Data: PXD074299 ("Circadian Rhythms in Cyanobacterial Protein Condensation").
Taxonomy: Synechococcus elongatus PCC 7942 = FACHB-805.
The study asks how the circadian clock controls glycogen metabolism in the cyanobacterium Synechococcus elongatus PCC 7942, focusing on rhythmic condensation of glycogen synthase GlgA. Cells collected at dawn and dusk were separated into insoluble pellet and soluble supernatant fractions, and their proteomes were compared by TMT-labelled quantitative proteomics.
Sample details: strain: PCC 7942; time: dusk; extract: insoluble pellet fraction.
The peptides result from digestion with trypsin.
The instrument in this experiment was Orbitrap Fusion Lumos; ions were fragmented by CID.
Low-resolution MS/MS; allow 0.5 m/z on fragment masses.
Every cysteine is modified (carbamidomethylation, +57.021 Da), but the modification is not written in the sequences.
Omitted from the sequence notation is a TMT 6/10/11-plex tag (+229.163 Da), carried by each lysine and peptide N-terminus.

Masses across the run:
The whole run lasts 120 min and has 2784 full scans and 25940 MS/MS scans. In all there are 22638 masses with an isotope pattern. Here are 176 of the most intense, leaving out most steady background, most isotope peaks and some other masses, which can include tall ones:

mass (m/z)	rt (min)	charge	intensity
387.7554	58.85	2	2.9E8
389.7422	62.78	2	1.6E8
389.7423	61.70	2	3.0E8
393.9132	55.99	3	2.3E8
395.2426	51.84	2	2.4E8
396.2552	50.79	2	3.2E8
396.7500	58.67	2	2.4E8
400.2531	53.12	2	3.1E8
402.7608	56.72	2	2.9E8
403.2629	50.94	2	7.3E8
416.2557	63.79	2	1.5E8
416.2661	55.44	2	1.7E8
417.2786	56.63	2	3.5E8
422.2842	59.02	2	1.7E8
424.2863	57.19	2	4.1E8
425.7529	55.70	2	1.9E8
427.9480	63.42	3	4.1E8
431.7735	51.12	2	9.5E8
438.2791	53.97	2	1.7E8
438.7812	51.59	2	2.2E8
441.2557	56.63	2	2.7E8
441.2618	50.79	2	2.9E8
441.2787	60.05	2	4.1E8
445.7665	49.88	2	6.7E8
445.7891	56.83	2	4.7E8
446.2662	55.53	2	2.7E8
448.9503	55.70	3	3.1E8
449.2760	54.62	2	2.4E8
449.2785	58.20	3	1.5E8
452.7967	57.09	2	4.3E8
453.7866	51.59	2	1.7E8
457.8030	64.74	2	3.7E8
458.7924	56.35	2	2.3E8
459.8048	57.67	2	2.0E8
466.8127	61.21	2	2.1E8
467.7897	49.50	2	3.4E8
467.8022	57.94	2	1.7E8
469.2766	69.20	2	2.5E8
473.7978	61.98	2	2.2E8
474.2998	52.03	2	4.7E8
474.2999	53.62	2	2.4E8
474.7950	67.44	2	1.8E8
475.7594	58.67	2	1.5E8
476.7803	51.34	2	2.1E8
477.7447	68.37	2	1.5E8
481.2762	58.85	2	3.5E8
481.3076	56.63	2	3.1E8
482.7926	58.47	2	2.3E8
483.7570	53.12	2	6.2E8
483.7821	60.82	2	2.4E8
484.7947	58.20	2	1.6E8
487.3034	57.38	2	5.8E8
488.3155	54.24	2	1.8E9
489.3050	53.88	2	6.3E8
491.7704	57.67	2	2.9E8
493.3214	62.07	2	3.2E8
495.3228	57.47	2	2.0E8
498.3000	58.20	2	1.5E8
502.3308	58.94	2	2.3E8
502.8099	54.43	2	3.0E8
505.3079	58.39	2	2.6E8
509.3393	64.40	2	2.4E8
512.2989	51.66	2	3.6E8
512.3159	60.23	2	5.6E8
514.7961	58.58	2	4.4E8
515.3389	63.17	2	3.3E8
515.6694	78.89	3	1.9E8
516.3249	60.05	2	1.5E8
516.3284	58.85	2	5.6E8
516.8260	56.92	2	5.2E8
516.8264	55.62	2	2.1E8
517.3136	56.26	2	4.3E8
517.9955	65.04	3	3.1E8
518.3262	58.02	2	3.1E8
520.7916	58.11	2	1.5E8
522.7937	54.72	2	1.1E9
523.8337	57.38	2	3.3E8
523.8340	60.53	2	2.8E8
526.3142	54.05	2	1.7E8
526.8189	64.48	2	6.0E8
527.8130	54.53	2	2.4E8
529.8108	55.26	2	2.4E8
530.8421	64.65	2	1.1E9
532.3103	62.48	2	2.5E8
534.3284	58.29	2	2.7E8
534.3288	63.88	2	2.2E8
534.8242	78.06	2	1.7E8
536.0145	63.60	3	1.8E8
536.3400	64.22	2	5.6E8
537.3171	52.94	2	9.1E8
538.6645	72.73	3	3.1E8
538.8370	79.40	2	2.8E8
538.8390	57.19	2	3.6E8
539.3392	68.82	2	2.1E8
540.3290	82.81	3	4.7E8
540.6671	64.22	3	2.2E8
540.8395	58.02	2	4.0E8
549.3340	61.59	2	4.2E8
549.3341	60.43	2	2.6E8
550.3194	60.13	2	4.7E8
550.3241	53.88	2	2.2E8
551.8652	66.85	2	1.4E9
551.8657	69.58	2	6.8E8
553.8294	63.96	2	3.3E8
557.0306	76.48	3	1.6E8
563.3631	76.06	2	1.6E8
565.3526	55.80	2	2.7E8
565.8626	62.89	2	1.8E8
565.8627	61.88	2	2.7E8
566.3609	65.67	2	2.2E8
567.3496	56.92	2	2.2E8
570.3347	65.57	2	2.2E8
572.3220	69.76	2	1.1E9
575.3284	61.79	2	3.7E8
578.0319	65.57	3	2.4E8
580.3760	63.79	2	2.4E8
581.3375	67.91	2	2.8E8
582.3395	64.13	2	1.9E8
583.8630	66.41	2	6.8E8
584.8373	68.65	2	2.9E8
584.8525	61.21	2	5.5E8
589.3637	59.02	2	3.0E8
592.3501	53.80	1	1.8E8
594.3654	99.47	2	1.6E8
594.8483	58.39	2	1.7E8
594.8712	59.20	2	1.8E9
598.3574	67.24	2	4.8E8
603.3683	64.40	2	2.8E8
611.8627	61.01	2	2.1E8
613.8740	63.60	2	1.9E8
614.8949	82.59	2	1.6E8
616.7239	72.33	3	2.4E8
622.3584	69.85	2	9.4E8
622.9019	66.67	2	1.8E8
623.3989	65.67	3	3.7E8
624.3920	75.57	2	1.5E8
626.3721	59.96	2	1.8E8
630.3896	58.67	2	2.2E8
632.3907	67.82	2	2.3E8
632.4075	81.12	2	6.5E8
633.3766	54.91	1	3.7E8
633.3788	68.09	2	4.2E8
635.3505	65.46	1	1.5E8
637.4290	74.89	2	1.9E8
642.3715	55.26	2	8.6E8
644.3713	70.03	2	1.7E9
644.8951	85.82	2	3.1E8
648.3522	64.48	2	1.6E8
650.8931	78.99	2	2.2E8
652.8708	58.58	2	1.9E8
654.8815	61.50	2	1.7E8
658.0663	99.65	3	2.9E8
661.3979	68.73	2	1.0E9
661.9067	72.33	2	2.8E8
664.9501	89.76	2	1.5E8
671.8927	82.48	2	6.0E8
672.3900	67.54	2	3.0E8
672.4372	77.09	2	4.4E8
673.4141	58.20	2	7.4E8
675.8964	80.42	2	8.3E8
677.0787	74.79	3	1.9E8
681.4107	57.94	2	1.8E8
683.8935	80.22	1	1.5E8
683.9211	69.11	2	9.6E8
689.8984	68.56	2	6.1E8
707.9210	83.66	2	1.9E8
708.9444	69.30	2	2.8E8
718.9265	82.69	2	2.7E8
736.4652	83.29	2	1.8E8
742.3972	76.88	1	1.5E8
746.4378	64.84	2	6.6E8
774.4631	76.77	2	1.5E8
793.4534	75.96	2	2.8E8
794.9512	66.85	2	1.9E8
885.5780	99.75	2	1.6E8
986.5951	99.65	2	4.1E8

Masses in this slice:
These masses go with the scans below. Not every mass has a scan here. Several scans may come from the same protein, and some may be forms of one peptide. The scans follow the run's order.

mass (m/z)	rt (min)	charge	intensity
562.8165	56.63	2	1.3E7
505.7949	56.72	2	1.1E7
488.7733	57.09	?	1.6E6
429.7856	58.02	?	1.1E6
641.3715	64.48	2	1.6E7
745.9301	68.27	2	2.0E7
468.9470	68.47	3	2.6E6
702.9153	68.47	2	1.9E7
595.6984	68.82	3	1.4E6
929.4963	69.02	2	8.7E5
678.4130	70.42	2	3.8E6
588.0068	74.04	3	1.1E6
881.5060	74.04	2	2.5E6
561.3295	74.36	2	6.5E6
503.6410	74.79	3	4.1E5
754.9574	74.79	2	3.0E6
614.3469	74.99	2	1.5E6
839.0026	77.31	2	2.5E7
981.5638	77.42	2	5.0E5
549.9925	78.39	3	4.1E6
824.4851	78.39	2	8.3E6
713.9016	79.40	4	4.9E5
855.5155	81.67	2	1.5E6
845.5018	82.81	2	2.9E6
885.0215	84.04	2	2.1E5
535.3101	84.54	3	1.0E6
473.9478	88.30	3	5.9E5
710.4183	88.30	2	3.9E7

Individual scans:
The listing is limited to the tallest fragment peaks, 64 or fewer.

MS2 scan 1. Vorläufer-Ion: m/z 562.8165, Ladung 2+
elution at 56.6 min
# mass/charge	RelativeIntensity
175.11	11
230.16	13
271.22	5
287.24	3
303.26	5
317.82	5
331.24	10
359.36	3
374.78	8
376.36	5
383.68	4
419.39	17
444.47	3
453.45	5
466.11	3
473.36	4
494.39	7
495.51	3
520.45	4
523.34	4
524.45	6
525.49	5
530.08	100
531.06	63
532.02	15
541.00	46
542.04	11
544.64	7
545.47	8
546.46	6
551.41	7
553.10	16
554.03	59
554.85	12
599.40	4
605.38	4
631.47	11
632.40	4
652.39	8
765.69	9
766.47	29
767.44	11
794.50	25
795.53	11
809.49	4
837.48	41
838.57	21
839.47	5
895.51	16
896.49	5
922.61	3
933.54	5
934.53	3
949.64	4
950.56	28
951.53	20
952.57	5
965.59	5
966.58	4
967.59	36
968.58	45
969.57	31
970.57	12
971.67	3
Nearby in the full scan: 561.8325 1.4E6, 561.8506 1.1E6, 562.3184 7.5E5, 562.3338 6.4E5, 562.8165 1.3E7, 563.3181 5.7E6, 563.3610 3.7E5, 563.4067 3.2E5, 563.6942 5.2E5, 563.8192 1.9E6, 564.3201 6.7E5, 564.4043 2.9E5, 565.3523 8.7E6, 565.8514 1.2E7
Sequence: TYGTNAIR
Posterior probability: 0.99
Fragment ions:
y1: 175.11
y2-NH3: 271.22
a1: 303.26
b1: 331.24
y3: 359.36
y4: 473.36
b2: 494.39
b2 M+1: 495.51
a3: 523.34
b3: 551.41
parent-H2O^2: 554.03
y6: 631.47
y6 M+1: 632.40
b4: 652.39
b5: 766.47
b5 M+1: 767.44
y7: 794.50
y7 M+1: 795.53
a6: 809.49
b6: 837.48
b6 M+1: 838.57
a7: 922.61
b7-NH3: 933.54
b7-NH3 M+1: 934.53
b7: 950.56
b7 M+1: 951.53

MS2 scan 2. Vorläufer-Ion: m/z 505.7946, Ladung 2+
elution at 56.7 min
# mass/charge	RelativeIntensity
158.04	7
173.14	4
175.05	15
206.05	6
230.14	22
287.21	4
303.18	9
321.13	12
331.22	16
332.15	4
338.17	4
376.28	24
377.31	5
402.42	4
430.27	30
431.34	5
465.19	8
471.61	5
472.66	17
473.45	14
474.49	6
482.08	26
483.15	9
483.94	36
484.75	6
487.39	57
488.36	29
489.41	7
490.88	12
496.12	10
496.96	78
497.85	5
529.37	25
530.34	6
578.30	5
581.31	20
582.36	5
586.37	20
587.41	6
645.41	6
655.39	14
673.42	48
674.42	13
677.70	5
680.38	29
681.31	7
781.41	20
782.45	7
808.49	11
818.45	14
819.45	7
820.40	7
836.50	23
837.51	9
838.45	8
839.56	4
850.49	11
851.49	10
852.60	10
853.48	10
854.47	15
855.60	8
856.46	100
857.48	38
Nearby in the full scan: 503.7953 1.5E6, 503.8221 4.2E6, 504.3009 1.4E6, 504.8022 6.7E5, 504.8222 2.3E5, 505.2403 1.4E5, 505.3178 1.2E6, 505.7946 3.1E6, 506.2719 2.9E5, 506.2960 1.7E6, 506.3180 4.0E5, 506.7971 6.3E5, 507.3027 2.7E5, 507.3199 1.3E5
Sequence: TVVGSYR
Posterior probability: 0.99
Fragment ions:
y1-NH3: 158.04
y1: 175.05
a1: 303.18
y2-NH3: 321.13
b1: 331.22
y2: 338.17
a2: 402.42
b2: 430.27
b2 M+1: 431.34
y4-NH3: 465.19
parent-H2O^2: 496.96
b3: 529.37
b3 M+1: 530.34
y5: 581.31
y5 M+1: 582.36
b4: 586.37
b4 M+1: 587.41
a5: 645.41
b5-H2O: 655.39
b5: 673.42
b5 M+1: 674.42
y6: 680.38
y6 M+1: 681.31
a6: 808.49
b6-H2O: 818.45
b6-H2O M+1: 819.45
b6: 836.50
b6 M+1: 837.51

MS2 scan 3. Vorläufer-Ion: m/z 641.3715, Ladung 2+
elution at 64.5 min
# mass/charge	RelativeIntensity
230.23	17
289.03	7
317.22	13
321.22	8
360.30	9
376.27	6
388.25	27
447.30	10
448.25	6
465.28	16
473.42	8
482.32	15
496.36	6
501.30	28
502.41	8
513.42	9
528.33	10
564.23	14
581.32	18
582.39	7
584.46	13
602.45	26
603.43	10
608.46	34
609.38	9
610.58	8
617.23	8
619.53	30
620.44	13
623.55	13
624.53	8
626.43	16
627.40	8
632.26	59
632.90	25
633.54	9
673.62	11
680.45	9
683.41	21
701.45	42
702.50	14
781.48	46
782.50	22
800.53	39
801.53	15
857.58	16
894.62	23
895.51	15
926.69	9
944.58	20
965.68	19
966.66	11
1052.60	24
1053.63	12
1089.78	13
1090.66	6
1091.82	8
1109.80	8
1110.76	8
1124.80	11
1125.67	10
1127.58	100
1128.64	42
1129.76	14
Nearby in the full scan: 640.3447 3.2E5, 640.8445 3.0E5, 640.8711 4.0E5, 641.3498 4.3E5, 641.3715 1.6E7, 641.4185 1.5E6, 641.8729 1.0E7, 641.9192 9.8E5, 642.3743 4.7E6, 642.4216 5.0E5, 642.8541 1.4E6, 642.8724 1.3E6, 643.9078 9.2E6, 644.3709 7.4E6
Compared with scan 2, the neutral mass is about 271.15 Da heavier. Recurring here: that scan's y5 and y6. Moved by the same mass: scan 2's b1 to 602.45 (b4 here), b2 to 701.45 (b5 here), b3 to 800.53 (b6 here), b4 to 857.58 (b7 here), b5 to 944.58 (b8 here).
Sequence: SAITVVGSYR
Posterior probability: 0.99
Fragment ions:
b1: 317.22
y2-NH3: 321.22
a2: 360.30
b2: 388.25
y4-NH3: 465.28
a3: 473.42
y4: 482.32
b3: 501.30
b3 M+1: 502.41
y5: 581.32
y5 M+1: 582.39
b4-H2O: 584.46
b4: 602.45
b4 M+1: 603.43
parent-H2O^2: 632.26
y6: 680.45
b5-H2O: 683.41
b5: 701.45
b5 M+1: 702.50
y7: 781.48
b6: 800.53
b6 M+1: 801.53
b7: 857.58
y8: 894.62
y8 M+1: 895.51
b8-H2O: 926.69
b8: 944.58
y9: 965.68
y9 M+1: 966.66

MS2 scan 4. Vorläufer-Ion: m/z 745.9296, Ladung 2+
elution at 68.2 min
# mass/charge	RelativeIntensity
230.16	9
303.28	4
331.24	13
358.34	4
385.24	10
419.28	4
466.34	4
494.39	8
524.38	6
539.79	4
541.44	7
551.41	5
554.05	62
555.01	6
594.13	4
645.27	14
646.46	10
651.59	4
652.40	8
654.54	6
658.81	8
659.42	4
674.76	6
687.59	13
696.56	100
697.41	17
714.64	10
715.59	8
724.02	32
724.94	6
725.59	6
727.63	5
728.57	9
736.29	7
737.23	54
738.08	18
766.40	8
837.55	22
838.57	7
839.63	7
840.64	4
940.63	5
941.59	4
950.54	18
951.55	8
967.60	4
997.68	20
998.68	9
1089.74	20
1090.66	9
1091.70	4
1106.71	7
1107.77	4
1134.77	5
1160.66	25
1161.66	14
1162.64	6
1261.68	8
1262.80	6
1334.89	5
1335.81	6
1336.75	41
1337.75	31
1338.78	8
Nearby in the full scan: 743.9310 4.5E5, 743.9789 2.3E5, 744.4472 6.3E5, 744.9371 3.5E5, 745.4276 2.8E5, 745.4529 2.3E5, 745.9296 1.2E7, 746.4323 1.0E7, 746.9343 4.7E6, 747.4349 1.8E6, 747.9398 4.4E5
Compared with scan 1, the neutral mass is about 366.23 Da heavier. Recurring here: that scan's b1, b2, b3, b4, b5, b6 and b7. Shifted by that mass: scan 1's y1 to 541.44 (y5 here), y3 to 725.59 (y7 here), y4 to 839.63 (y8 here), y6 to 997.68 (y10 here), y7 to 1160.66 (y11 here).
Sequence: TYGTNAIRPIGV
Posterior probability: 0.99
Fragment ions:
a1: 303.28
b1: 331.24
y4: 385.24
a2: 466.34
b2: 494.39
y5-NH3: 524.38
y5: 541.44
b3: 551.41
b8^2: 554.05
b4: 652.40
y6: 654.54
b11^2: 687.59
y7: 725.59
parent-H2O^2: 737.23
b5: 766.40
b6: 837.55
b6 M+1: 838.57
y8: 839.63
y8 M+1: 840.64
y9: 940.63
y9 M+1: 941.59
b7: 950.54
b7 M+1: 951.55
y10: 997.68
y10 M+1: 998.68
b8: 1106.71
b8 M+1: 1107.77
y11: 1160.66
y11 M+1: 1161.66

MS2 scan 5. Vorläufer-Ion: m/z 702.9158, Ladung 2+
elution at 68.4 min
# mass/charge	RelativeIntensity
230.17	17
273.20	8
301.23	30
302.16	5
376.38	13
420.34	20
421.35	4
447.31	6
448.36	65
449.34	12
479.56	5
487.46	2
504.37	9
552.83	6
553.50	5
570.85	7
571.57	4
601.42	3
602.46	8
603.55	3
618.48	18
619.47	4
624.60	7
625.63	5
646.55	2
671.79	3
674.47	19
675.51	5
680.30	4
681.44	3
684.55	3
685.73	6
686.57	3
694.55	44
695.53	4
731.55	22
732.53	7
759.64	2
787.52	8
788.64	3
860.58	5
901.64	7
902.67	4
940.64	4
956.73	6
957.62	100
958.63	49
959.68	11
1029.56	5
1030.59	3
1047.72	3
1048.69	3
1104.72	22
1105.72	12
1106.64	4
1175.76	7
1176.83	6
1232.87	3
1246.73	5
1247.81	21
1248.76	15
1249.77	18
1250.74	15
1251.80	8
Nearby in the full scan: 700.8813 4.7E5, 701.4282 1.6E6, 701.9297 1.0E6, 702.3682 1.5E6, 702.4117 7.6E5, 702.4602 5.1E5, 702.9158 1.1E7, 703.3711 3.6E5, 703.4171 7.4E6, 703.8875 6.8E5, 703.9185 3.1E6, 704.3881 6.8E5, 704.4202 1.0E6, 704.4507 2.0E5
Sequence: AFPELNQK
Posterior probability: 0.99
Fragment ions:
a1: 273.20
b1: 301.23
y1: 376.38
a2: 420.34
b2: 448.36
b2 M+1: 449.34
y2-NH3: 487.46
y2: 504.37
y3-NH3: 601.42
y3: 618.48
y3 M+1: 619.47
a4: 646.55
b4: 674.47
b4 M+1: 675.51
y4: 731.55
y4 M+1: 732.53
b5: 787.52
b5 M+1: 788.64
y5: 860.58
b6: 901.64
b6 M+1: 902.67
y6-NH3: 940.64
y6: 957.62
y6 M+1: 958.63
b7: 1029.56
b7 M+1: 1030.59
y7: 1104.72
y7 M+1: 1105.72

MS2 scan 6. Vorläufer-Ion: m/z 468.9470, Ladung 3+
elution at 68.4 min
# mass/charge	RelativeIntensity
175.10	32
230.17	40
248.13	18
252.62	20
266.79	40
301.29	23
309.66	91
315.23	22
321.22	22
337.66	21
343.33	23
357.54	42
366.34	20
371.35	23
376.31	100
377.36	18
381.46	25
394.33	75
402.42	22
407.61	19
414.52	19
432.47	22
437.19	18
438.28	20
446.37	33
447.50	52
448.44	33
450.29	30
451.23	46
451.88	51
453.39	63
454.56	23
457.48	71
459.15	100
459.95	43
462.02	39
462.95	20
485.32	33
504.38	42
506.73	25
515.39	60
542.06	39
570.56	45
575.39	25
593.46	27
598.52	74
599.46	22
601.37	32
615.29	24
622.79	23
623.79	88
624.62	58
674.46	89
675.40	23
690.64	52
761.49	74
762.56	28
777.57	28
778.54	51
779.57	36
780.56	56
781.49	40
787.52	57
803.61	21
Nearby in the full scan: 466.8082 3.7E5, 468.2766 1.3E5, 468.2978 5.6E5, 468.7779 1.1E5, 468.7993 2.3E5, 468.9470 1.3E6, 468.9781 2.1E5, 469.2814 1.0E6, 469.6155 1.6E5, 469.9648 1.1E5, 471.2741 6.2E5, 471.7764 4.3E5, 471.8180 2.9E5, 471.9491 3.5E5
Same neutral mass as scan 5, in a different charge state and at about the same time. Shared peaks include that scan's b1, b4, b5, y1 and y2.
Sequence: AFPELNQK
Posterior probability: 0.99
Fragment ions:
b1: 301.29
b4^2: 337.66
y4^2: 366.34
y1: 376.31
y1 M+1: 377.36
b5^2: 394.33
b6^2: 451.23
y2: 504.38
b7^2: 515.39
b4: 674.46
b4 M+1: 675.40
b5: 787.52

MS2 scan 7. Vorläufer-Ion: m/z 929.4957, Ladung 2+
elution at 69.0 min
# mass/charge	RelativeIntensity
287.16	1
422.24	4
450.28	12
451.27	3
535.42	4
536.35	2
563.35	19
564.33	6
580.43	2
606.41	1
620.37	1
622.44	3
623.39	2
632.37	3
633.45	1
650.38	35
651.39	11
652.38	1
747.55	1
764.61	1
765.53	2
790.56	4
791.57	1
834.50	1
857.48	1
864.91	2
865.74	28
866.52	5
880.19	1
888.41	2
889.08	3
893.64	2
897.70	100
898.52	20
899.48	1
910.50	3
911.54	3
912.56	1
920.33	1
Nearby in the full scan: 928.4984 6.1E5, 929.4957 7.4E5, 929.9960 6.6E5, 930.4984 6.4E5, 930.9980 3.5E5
Sequence: EM[Oxidation]ASGLSM[Oxidation]PIGFK
Posterior probability: 0.90
Fragment ions:
y3-NH3: 563.35
y3-NH3 M+1: 564.33
y3: 580.43
y10-H2O^2: 632.37
y5: 790.56
y5 M+1: 791.57

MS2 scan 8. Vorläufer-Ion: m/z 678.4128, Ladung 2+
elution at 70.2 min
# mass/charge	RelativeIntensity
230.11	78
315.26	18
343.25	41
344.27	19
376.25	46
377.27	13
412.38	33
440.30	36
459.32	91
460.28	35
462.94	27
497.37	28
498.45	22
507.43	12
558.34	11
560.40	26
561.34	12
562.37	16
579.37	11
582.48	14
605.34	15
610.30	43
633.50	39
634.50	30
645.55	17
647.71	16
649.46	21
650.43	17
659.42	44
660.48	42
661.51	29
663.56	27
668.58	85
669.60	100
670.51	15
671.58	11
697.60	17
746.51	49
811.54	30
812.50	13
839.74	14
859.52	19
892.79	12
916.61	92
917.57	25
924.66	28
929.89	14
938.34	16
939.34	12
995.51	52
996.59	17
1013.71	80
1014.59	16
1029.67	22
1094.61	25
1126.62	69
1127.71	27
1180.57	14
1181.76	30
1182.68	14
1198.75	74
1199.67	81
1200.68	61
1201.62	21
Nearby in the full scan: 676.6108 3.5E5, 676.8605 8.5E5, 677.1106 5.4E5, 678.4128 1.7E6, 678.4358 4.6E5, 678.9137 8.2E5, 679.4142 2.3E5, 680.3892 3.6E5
Sequence: PIGISNLAVSR
Posterior probability: 0.99
Fragment ions:
a2: 412.38
b2: 440.30
b3: 497.37
a4: 582.48
b4: 610.30
y6: 659.42
parent-H2O^2: 669.60
b5: 697.60
y7: 746.51
b6: 811.54
b6 M+1: 812.50
y8: 859.52
y9: 916.61
y9 M+1: 917.57
b7: 924.66
b8: 995.51
b8 M+1: 996.59
y10: 1029.67
b9: 1094.61
b10: 1181.76
b10 M+1: 1182.68

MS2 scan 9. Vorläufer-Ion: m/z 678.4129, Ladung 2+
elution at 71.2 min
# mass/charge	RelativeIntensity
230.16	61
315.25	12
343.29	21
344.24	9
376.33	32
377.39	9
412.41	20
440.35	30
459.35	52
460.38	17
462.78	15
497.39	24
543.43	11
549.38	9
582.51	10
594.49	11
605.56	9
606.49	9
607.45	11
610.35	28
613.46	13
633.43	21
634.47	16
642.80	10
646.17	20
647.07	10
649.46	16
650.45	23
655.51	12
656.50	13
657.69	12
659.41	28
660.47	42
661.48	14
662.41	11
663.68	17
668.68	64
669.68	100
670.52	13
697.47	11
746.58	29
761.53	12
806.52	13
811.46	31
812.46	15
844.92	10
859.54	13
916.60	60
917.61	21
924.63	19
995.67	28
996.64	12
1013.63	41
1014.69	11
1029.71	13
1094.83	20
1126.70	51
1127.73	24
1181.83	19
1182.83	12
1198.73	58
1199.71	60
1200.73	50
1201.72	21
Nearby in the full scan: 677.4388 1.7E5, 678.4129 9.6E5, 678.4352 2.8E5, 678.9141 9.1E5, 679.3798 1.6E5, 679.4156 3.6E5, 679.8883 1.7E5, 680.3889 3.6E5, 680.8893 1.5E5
The same precursor as scan 8. Shared peaks include that scan's b8, b9, b10, y6, y7, y8, y9 and y10.
Sequence: PIGISNLAVSR
Posterior probability: 0.99
Fragment ions:
y3-H2O: 343.29
a2: 412.41
b2: 440.35
b3: 497.39
a4: 582.51
b4: 610.35
y6: 659.41
parent-H2O^2: 669.68
b5: 697.47
y7: 746.58
b6: 811.46
b6 M+1: 812.46
y8: 859.54
y9: 916.60
y9 M+1: 917.61
b7: 924.63
b8: 995.67
b8 M+1: 996.64
y10: 1029.71
b9: 1094.83
b10: 1181.83
b10 M+1: 1182.83

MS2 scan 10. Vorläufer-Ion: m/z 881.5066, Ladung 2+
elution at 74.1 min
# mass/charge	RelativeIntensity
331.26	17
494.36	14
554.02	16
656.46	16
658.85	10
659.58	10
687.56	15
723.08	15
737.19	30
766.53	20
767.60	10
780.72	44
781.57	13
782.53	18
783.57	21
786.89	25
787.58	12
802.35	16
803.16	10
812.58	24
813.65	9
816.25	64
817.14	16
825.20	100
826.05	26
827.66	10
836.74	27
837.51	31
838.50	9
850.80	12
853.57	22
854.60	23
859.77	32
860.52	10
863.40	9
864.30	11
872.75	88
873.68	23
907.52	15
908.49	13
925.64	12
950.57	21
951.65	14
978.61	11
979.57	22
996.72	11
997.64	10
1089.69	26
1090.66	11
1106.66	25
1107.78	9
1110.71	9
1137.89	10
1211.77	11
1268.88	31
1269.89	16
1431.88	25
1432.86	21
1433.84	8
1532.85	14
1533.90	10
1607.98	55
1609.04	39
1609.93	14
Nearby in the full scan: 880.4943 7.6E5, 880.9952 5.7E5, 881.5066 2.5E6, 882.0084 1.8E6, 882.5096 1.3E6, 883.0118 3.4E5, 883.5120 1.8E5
Compared with scan 4, this peptide measures about 271.15 Da heavier. The peaks in common include scan 4's b1, b2, b5, b6, b7, b8, b8^2 and b11^2. Shifted by that mass: that scan's y4 to 656.46 (y7 here), y5 to 812.58 (y8 here), y6 to 925.64 (y9 here), y7 to 996.72 (y10 here), y8 to 1110.71 (y11 here).
Sequence: TYGTNAIRPIGVSAI
Posterior probability: 0.99
Fragment ions:
b1: 331.26
b2: 494.36
b8^2: 554.02
y7: 656.46
b11^2: 687.56
b12^2: 737.19
b5: 766.53
b5 M+1: 767.60
b13^2: 780.72
y8: 812.58
y8 M+1: 813.65
b14^2: 816.25
b6: 837.51
b6 M+1: 838.50
parent-H2O^2: 872.75
y9: 925.64
b7: 950.57
b7 M+1: 951.65
y10: 996.72
b8-NH3: 1089.69
b8-NH3 M+1: 1090.66
b8: 1106.66
b8 M+1: 1107.78
y11: 1110.71
y12: 1211.77
y13: 1268.88
y13 M+1: 1269.89
y14: 1431.88
y14 M+1: 1432.86

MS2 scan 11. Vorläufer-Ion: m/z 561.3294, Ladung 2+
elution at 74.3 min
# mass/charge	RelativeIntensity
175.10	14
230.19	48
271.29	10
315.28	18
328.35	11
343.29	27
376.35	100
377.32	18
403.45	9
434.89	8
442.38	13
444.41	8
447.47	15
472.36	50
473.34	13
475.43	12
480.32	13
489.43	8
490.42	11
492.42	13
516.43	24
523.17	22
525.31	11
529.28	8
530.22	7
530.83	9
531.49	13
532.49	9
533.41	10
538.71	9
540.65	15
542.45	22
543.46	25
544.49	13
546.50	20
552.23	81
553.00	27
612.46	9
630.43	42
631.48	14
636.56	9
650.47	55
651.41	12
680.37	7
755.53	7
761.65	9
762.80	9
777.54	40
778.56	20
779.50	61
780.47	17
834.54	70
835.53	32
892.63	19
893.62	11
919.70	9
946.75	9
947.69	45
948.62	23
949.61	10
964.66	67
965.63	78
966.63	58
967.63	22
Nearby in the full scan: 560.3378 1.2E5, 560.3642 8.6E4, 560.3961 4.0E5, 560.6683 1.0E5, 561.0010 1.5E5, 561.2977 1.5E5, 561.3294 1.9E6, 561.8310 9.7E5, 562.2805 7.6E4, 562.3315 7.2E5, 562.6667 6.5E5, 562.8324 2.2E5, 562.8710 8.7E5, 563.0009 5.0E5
Sequence: IESAFGLR
Posterior probability: 0.99
Fragment ions:
y1: 175.10
y2-NH3: 271.29
a1: 315.28
b1: 343.29
a2: 444.41
b2: 472.36
b2 M+1: 473.34
y4: 492.42
a3: 531.49
parent-H2O^2: 552.23
b4-H2O: 612.46
b4: 630.43
b4 M+1: 631.48
y6: 650.47
y6 M+1: 651.41
b5: 777.54
b5 M+1: 778.56
y7: 779.50
y7 M+1: 780.47
b6: 834.54
b6 M+1: 835.53
b7: 947.69
b7 M+1: 948.62

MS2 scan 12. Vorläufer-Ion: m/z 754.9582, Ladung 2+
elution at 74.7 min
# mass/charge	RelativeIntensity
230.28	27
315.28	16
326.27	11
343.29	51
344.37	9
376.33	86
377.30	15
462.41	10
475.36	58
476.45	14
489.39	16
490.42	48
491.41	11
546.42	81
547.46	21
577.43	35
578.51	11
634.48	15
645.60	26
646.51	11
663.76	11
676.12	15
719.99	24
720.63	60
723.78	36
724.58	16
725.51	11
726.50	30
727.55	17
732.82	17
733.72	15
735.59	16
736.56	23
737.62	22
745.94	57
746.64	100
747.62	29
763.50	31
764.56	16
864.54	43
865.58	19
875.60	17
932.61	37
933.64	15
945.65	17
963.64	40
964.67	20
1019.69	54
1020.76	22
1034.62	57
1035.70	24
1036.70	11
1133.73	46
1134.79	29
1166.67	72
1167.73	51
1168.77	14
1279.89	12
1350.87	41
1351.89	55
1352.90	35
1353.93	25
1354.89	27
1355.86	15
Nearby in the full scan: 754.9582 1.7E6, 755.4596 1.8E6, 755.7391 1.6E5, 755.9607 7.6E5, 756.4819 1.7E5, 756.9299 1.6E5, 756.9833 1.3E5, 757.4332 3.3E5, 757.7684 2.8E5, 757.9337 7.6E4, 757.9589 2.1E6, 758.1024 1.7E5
Sequence: LFSGETVAVK
Posterior probability: 0.99
Fragment ions:
a1: 315.28
b1: 343.29
y1: 376.33
y1 M+1: 377.30
a2: 462.41
y2: 475.36
y2 M+1: 476.45
b2: 490.42
b2 M+1: 491.41
y3: 546.42
y3 M+1: 547.46
b3: 577.43
b3 M+1: 578.51
b4: 634.48
y4: 645.60
y4 M+1: 646.51
parent-H2O^2: 745.94
b5: 763.50
b5 M+1: 764.56
b6: 864.54
b6 M+1: 865.58
y6: 875.60
y7: 932.61
y7 M+1: 933.64
b7-H2O: 945.65
b7: 963.64
b7 M+1: 964.67
y8: 1019.69
y8 M+1: 1020.76
b8: 1034.62
b8 M+1: 1035.70
b9: 1133.73
b9 M+1: 1134.79
y9: 1166.67
y9 M+1: 1167.73

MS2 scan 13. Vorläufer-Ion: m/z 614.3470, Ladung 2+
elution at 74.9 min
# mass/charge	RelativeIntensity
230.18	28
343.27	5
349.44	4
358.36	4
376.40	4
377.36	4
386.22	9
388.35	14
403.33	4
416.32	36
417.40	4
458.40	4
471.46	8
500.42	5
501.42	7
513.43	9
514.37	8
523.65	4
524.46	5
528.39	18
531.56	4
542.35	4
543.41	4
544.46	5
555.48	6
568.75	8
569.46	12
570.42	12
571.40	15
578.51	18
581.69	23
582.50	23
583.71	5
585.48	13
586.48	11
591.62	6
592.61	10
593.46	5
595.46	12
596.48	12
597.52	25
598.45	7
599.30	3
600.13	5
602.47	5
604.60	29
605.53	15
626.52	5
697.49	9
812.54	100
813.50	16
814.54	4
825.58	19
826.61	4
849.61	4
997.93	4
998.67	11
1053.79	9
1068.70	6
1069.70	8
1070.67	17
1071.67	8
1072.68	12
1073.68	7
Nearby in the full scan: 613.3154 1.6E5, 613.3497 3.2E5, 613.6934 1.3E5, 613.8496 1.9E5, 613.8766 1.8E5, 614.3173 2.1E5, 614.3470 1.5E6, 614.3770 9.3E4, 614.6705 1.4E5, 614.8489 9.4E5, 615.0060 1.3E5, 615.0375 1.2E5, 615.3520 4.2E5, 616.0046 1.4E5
Sequence: WPLAQPMR
Posterior probability: 0.98
Fragment ions:
y6^2: 358.36
y3-NH3: 386.22
a1: 388.35
y3: 403.33
b1: 416.32
b1 M+1: 417.40
b2: 513.43
y5: 602.47
b3: 626.52
b4: 697.49
y7: 812.54
y7 M+1: 813.50
b5: 825.58
b5 M+1: 826.61
b7: 1053.79

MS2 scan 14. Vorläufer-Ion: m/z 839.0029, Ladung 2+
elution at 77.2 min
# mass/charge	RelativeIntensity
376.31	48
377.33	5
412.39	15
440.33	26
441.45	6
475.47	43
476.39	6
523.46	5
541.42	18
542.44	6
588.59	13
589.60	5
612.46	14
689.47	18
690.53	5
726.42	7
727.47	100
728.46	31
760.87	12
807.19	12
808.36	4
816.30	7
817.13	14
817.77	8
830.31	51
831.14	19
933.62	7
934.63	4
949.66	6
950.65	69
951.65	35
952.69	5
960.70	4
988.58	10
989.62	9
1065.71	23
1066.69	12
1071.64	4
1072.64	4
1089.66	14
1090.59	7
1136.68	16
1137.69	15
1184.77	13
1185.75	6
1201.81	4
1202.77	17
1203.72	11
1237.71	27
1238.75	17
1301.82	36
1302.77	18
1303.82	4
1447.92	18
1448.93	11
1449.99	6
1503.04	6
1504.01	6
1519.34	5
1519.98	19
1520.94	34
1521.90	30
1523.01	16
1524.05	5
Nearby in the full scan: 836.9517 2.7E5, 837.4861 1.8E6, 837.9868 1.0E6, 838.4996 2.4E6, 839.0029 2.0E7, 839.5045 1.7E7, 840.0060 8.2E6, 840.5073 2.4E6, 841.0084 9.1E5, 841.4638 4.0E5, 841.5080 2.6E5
Sequence: PITADNFTIVK
Posterior probability: 0.99
Fragment ions:
y1: 376.31
y1 M+1: 377.33
a2: 412.39
b2: 440.33
b2 M+1: 441.45
y2: 475.47
y2 M+1: 476.39
b3-H2O: 523.46
b3: 541.42
b3 M+1: 542.44
y3: 588.59
y3 M+1: 589.60
b4: 612.46
y4: 689.47
y4 M+1: 690.53
b5: 727.47
b5 M+1: 728.46
parent-H2O^2: 830.31
y6-NH3: 933.62
y6-NH3 M+1: 934.63
y6: 950.65
y6 M+1: 951.65
b7: 988.58
y7: 1065.71
y7 M+1: 1066.69
b8-H2O: 1071.64
b8: 1089.66
b8 M+1: 1090.59
y8: 1136.68
b9-H2O: 1184.77
b9: 1202.77
b9 M+1: 1203.72
y9: 1237.71
y9 M+1: 1238.75
b10: 1301.82
b10 M+1: 1302.77

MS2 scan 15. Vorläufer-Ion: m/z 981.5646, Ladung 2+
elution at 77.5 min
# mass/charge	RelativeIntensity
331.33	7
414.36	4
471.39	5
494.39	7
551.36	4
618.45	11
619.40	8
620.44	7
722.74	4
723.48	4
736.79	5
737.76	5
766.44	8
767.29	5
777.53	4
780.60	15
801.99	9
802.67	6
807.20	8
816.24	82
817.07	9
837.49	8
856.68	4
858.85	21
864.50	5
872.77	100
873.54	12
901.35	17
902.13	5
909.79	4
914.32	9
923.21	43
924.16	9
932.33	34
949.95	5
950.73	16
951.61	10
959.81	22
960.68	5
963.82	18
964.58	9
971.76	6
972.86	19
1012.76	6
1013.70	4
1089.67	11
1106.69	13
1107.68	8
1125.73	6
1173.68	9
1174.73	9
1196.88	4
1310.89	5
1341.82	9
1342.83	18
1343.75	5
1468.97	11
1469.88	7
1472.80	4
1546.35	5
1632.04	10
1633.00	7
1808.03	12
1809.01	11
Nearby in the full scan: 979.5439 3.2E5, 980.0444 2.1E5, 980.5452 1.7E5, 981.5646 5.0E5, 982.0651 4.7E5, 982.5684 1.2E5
Relative to scan 10, this peptide measures about 200.12 Da heavier. Shared peaks include that scan's b1, b2, b5, b6, b7, b8, b13^2 and b14^2. Shifted by that mass: that scan's y7 to 856.68 (y9 here), y8 to 1012.76 (y10 here), y9 to 1125.73 (y11 here), y10 to 1196.88 (y12 here), y11 to 1310.89 (y13 here).
Sequence: TYGTNAIRPIGVSAITV
Posterior probability: 0.99
Fragment ions:
b1: 331.33
b2: 494.39
b3: 551.36
b5: 766.44
b13^2: 780.60
b14^2: 816.24
b6: 837.49
y9: 856.68
b15^2: 872.77
b16^2: 923.21
b7: 950.73
b7 M+1: 951.61
parent-H2O^2: 972.86
y10: 1012.76
y10 M+1: 1013.70
b8-NH3: 1089.67
b8: 1106.69
b8 M+1: 1107.68
y11: 1125.73
y12: 1196.88
y13: 1310.89
y15: 1468.97
y15 M+1: 1469.88
b12: 1472.80
y16: 1632.04
y16 M+1: 1633.00

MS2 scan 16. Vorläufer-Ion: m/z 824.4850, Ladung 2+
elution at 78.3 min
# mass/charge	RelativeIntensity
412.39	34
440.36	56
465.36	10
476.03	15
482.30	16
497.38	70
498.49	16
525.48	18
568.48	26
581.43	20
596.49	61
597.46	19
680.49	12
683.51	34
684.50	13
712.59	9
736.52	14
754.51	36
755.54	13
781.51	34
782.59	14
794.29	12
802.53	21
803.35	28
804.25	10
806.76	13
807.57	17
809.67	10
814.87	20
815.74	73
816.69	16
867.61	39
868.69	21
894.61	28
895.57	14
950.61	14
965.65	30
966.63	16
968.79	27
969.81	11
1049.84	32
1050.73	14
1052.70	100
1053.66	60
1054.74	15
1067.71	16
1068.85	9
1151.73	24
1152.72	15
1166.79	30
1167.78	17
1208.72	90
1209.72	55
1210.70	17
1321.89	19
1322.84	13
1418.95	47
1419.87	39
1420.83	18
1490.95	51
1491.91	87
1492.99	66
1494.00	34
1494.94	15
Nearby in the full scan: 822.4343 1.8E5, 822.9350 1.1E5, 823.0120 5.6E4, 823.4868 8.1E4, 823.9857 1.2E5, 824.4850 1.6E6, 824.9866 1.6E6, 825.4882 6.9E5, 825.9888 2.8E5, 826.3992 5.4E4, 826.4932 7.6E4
Against scan 3, this peptide measures about 366.23 Da heavier. The peaks in common include that scan's y4, y5, y6, y7, y8 and y9. Moved by the same mass: that scan's b1 to 683.51 (b5 here), b2 to 754.51 (b6 here), b3 to 867.61 (b7 here), b4 to 968.79 (b8 here), b5 to 1067.71 (b9 here).
Sequence: PIGVSAITVVGSYR
Posterior probability: 0.99
Fragment ions:
a2: 412.39
b2: 440.36
y4-NH3: 465.36
y4: 482.30
b3: 497.38
b3 M+1: 498.49
a4: 568.48
y5: 581.43
b4: 596.49
b4 M+1: 597.46
y6: 680.49
b5: 683.51
b5 M+1: 684.50
b6-H2O: 736.52
b6: 754.51
b6 M+1: 755.54
y7: 781.51
y7 M+1: 782.59
parent-H2O^2: 815.74
b7: 867.61
b7 M+1: 868.69
y8: 894.61
y8 M+1: 895.57
b8-H2O: 950.61
y9: 965.65
y9 M+1: 966.63
b8: 968.79
b8 M+1: 969.81
y10: 1052.70
y10 M+1: 1053.66
b9: 1067.71
b9 M+1: 1068.85
y11: 1151.73
y11 M+1: 1152.72
b10: 1166.79
b10 M+1: 1167.78
y12: 1208.72
y12 M+1: 1209.72
y13: 1321.89
y13 M+1: 1322.84

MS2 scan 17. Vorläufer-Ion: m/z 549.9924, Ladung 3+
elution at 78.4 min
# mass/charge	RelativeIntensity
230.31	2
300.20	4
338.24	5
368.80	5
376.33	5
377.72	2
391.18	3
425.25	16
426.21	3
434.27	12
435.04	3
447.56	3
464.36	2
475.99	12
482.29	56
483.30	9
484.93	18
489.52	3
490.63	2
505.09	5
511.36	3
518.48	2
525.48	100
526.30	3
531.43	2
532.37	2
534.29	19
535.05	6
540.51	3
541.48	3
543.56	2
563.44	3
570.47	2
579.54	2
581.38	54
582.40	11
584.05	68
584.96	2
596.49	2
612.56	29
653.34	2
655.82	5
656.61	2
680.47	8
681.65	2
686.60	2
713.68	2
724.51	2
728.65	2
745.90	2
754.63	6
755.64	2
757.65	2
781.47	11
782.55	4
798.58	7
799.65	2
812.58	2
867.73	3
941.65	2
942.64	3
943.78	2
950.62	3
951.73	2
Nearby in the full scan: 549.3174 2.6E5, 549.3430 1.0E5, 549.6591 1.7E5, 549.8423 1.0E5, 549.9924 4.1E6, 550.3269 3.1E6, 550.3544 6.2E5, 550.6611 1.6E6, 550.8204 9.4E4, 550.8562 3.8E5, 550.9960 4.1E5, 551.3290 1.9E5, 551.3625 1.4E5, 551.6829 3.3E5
The same neutral mass as scan 16, at another charge and at about the same time. The peaks in common include scan 16's b4, b6, b7, y4, y5, y6 and y7.
Sequence: PIGVSAITVVGSYR
Posterior probability: 0.99
Fragment ions:
y2: 338.24
y7^2: 391.18
y3: 425.25
y3 M+1: 426.21
b7^2: 434.27
y4-H2O: 464.36
b8-H2O^2: 475.99
y4: 482.29
b8^2: 484.93
b9-H2O^2: 525.48
b9^2: 534.29
y5-H2O: 563.44
y5: 581.38
y5 M+1: 582.40
b10^2: 584.05
b4: 596.49
b11^2: 612.56
y6: 680.47
y6 M+1: 681.65
b6: 754.63
b6 M+1: 755.64
y7: 781.47
y7 M+1: 782.55
b7: 867.73
b8-H2O: 950.62
b8-H2O M+1: 951.73

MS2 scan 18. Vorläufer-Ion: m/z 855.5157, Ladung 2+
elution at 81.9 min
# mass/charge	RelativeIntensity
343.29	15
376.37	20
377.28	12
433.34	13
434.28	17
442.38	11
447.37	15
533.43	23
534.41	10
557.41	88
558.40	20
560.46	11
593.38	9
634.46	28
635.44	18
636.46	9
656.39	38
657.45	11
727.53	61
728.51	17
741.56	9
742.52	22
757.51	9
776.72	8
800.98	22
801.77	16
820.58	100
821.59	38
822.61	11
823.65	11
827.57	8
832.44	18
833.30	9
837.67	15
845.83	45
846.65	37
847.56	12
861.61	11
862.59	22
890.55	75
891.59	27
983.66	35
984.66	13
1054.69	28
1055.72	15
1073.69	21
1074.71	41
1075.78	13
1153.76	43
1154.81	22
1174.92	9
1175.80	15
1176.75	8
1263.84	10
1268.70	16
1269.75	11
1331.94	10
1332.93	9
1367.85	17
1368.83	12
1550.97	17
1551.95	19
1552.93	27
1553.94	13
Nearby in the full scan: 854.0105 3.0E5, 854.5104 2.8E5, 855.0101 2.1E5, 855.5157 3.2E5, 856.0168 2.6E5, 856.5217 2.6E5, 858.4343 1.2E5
Sequence: IVDVAYPYIAK
Posterior probability: 0.99
Fragment ions:
b1: 343.29
y1: 376.37
b2: 442.38
y2: 447.37
b3: 557.41
b3 M+1: 558.40
y3: 560.46
b4: 656.39
b4 M+1: 657.45
b5: 727.53
b5 M+1: 728.51
y5: 820.58
y5 M+1: 821.59
a6: 862.59
b6: 890.55
b6 M+1: 891.59
y6: 983.66
y6 M+1: 984.66
y7: 1054.69
y7 M+1: 1055.72
y8: 1153.76
y8 M+1: 1154.81
b9: 1263.84
y9: 1268.70
y9 M+1: 1269.75
y10: 1367.85
y10 M+1: 1368.83

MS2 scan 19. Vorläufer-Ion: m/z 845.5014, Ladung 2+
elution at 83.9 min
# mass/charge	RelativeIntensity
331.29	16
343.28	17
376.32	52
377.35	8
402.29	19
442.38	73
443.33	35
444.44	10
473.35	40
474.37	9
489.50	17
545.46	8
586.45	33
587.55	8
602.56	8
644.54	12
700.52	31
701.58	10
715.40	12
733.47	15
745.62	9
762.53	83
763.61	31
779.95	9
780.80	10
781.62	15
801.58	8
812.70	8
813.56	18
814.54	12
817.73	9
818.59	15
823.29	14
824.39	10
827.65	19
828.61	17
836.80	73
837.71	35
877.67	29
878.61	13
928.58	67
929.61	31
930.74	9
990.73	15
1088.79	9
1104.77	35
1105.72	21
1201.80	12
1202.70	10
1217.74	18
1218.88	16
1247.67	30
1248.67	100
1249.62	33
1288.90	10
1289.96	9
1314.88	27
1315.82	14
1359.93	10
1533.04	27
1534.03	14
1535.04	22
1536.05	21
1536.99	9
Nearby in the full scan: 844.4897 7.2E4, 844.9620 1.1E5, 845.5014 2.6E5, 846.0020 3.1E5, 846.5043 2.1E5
Sequence: TAALNLDCLIK
Posterior probability: 0.99
Fragment ions:
b1: 331.29
y1: 376.32
y1 M+1: 377.35
b2: 402.29
b3: 473.35
b3 M+1: 474.37
y2: 489.50
b4: 586.45
b4 M+1: 587.55
y3: 602.56
b5: 700.52
b5 M+1: 701.58
y4: 762.53
y4 M+1: 763.61
b6: 813.56
parent-H2O^2: 836.80
y5: 877.67
y5 M+1: 878.61
b7: 928.58
b7 M+1: 929.61
y6: 990.73
y7: 1104.77
y7 M+1: 1105.72
b9: 1201.80
b9 M+1: 1202.70
y8: 1217.74
y8 M+1: 1218.88
y9: 1288.90
y9 M+1: 1289.96
b10: 1314.88
b10 M+1: 1315.82
y10: 1359.93

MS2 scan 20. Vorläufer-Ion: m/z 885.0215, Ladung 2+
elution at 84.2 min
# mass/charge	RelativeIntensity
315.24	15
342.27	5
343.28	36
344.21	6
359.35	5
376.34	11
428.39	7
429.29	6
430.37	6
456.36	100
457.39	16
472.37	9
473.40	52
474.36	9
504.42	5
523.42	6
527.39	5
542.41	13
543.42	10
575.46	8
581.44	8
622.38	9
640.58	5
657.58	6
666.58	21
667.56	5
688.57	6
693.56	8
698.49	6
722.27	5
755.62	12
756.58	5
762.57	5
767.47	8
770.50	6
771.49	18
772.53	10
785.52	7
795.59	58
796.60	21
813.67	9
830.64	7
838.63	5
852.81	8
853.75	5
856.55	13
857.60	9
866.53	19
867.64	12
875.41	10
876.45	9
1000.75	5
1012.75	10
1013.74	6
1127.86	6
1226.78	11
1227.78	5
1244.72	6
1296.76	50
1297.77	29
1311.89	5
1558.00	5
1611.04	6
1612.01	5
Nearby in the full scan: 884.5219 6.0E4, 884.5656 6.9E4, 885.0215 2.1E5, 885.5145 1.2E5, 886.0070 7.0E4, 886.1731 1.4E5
Sequence: LSLPLNQWDPK
Posterior probability: 0.99
Fragment ions:
a1: 315.24
b1: 343.28
y1-NH3: 359.35
y1: 376.34
b2: 430.37
y2-NH3: 456.36
y2-NH3 M+1: 457.39
y2: 473.40
y2 M+1: 474.36
b3: 543.42
b4-H2O: 622.38
b4: 640.58
b6: 867.64
y8: 1226.78
y8 M+1: 1227.78
b9: 1296.76
b9 M+1: 1297.77

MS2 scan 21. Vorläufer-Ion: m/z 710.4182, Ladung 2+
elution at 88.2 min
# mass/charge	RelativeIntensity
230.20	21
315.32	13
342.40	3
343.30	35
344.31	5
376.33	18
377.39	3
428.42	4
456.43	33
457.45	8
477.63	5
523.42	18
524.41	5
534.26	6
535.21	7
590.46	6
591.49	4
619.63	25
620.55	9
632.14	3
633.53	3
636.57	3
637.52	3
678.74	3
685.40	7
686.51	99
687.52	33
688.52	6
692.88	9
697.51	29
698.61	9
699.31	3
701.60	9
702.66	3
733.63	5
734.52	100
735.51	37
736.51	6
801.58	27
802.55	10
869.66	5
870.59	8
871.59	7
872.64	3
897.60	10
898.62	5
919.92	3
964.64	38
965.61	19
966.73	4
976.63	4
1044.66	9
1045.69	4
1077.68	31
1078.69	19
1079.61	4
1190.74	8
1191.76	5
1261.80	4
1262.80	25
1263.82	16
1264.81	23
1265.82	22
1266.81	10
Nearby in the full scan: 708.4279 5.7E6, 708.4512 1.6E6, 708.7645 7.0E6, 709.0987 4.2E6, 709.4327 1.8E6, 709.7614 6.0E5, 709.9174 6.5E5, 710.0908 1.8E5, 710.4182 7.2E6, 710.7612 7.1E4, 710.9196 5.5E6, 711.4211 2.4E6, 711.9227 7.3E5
Sequence: LLYDYFK
Posterior probability: 0.99
Fragment ions:
a1: 315.32
b1: 343.30
y1: 376.33
y1 M+1: 377.39
a2: 428.42
b2: 456.43
b2 M+1: 457.45
y2: 523.42
y2 M+1: 524.41
b3: 619.63
b3 M+1: 620.55
y3: 686.51
y3 M+1: 687.52
parent-H2O^2: 701.60
b4: 734.52
b4 M+1: 735.51
y4: 801.58
y4 M+1: 802.55
a5: 869.66
b5: 897.60
b5 M+1: 898.62
y5: 964.64
y5 M+1: 965.61
b6: 1044.66
b6 M+1: 1045.69
y6: 1077.68
y6 M+1: 1078.69

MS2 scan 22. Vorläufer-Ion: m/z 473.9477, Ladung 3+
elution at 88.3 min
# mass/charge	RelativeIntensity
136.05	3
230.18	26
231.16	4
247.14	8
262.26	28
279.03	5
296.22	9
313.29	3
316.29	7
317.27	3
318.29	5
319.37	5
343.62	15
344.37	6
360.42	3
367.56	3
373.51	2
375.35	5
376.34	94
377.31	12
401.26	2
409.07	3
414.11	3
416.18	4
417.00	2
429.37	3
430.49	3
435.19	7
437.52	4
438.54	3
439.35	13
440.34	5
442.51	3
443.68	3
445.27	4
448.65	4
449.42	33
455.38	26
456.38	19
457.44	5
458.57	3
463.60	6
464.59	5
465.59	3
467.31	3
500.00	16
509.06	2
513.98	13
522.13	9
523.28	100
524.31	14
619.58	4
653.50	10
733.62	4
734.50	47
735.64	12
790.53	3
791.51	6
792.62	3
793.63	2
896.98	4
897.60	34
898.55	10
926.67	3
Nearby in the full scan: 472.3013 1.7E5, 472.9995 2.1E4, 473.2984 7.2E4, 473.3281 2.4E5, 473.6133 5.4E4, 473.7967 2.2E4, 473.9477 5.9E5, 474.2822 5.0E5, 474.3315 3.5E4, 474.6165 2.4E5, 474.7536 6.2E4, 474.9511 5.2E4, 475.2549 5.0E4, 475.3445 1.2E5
The same neutral mass as scan 21, at another charge and at about the same time. The peaks in common include that scan's b3, b4, b5 and y1.
Sequence: LLYDYFK
Posterior probability: 0.99
Fragment ions:
imm Y: 136.05
y2^2: 262.26
y1: 376.34
y1 M+1: 377.31
y4^2: 401.26
b2-NH3: 439.35
b5^2: 449.42
b6-H2O^2: 513.98
y2 or b6^2: 523.28
b3: 619.58
b4: 734.50
b4 M+1: 735.64
b5: 897.60
b5 M+1: 898.55

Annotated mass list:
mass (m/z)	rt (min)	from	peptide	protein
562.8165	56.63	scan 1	TYGTNAIR	Uncharacterized protein (Q31NA5)
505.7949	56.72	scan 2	TVVGSYR	Uncharacterized protein (Q31NA5)
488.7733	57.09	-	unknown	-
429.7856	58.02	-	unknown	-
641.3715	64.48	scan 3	SAITVVGSYR	Uncharacterized protein (Q31NA5)
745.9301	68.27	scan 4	TYGTNAIRPIGV	Uncharacterized protein (Q31NA5)
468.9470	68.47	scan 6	AFPELNQK	glutamate synthase (ferredoxin) (Q31PU9)
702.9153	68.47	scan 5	AFPELNQK	glutamate synthase (ferredoxin) (Q31PU9)
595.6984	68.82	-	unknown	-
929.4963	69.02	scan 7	EM[Oxidation]ASGLSM[Oxidation]PIGFK	Phospho-2-dehydro-3-deoxyheptonate aldolase (Q935X2)
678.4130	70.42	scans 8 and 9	PIGISNLAVSR	Uncharacterized protein (Q31NA5)
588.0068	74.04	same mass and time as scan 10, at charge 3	TYGTNAIRPIGVSAI	Uncharacterized protein (Q31NA5)
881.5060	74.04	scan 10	TYGTNAIRPIGVSAI	Uncharacterized protein (Q31NA5)
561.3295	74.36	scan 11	IESAFGLR	Uncharacterized protein (Q31NA5)
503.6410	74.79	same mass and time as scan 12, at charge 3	LFSGETVAVK	ABC1 atypical kinase-like domain-containing protein (Q31QC9)
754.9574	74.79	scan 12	LFSGETVAVK	ABC1 atypical kinase-like domain-containing protein (Q31QC9)
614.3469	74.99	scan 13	WPLAQPMR	glutamate synthase (ferredoxin) (Q31PU9)
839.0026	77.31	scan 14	PITADNFTIVK	Uncharacterized protein (Q31NA5)
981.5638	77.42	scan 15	TYGTNAIRPIGVSAITV	Uncharacterized protein (Q31NA5)
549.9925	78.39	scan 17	PIGVSAITVVGSYR	Uncharacterized protein (Q31NA5)
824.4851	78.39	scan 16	PIGVSAITVVGSYR	Uncharacterized protein (Q31NA5)
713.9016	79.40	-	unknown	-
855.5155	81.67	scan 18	IVDVAYPYIAK	ABC1 atypical kinase-like domain-containing protein (Q31QC9)
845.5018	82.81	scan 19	TAALNLDCLIK	glutamate synthase (ferredoxin) (Q31PU9)
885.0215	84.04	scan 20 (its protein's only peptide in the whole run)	LSLPLNQWDPK	SHSP domain-containing protein (Q31RN4) (rests on one peptide)
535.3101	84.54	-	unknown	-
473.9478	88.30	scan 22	LLYDYFK	glutamate synthase (ferredoxin) (Q31PU9)
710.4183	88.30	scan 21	LLYDYFK	glutamate synthase (ferredoxin) (Q31PU9)

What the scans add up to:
- Scans 1, 2, 3, 4, 8, 9, 10, 11, 14, 15, 16 and 17: 10 peptides of Uncharacterized protein (Synpcc7942_1434, Q31NA5). These scans cover residues 105-137, 143-153 and 173-180 of its 199 residues.
- Scans 5, 6, 13, 19, 21 and 22: 4 peptides of glutamate synthase (ferredoxin) (Synpcc7942_0890, Q31PU9). These scans cover residues 245-252, 517-523, 799-806 and 1233-1243 of its 1536 residues.
- Scans 12 and 18: 2 peptides of ABC1 atypical kinase-like domain-containing protein (Synpcc7942_0708, Q31QC9). These scans cover residues 162-171 and 446-456 of its 583 residues.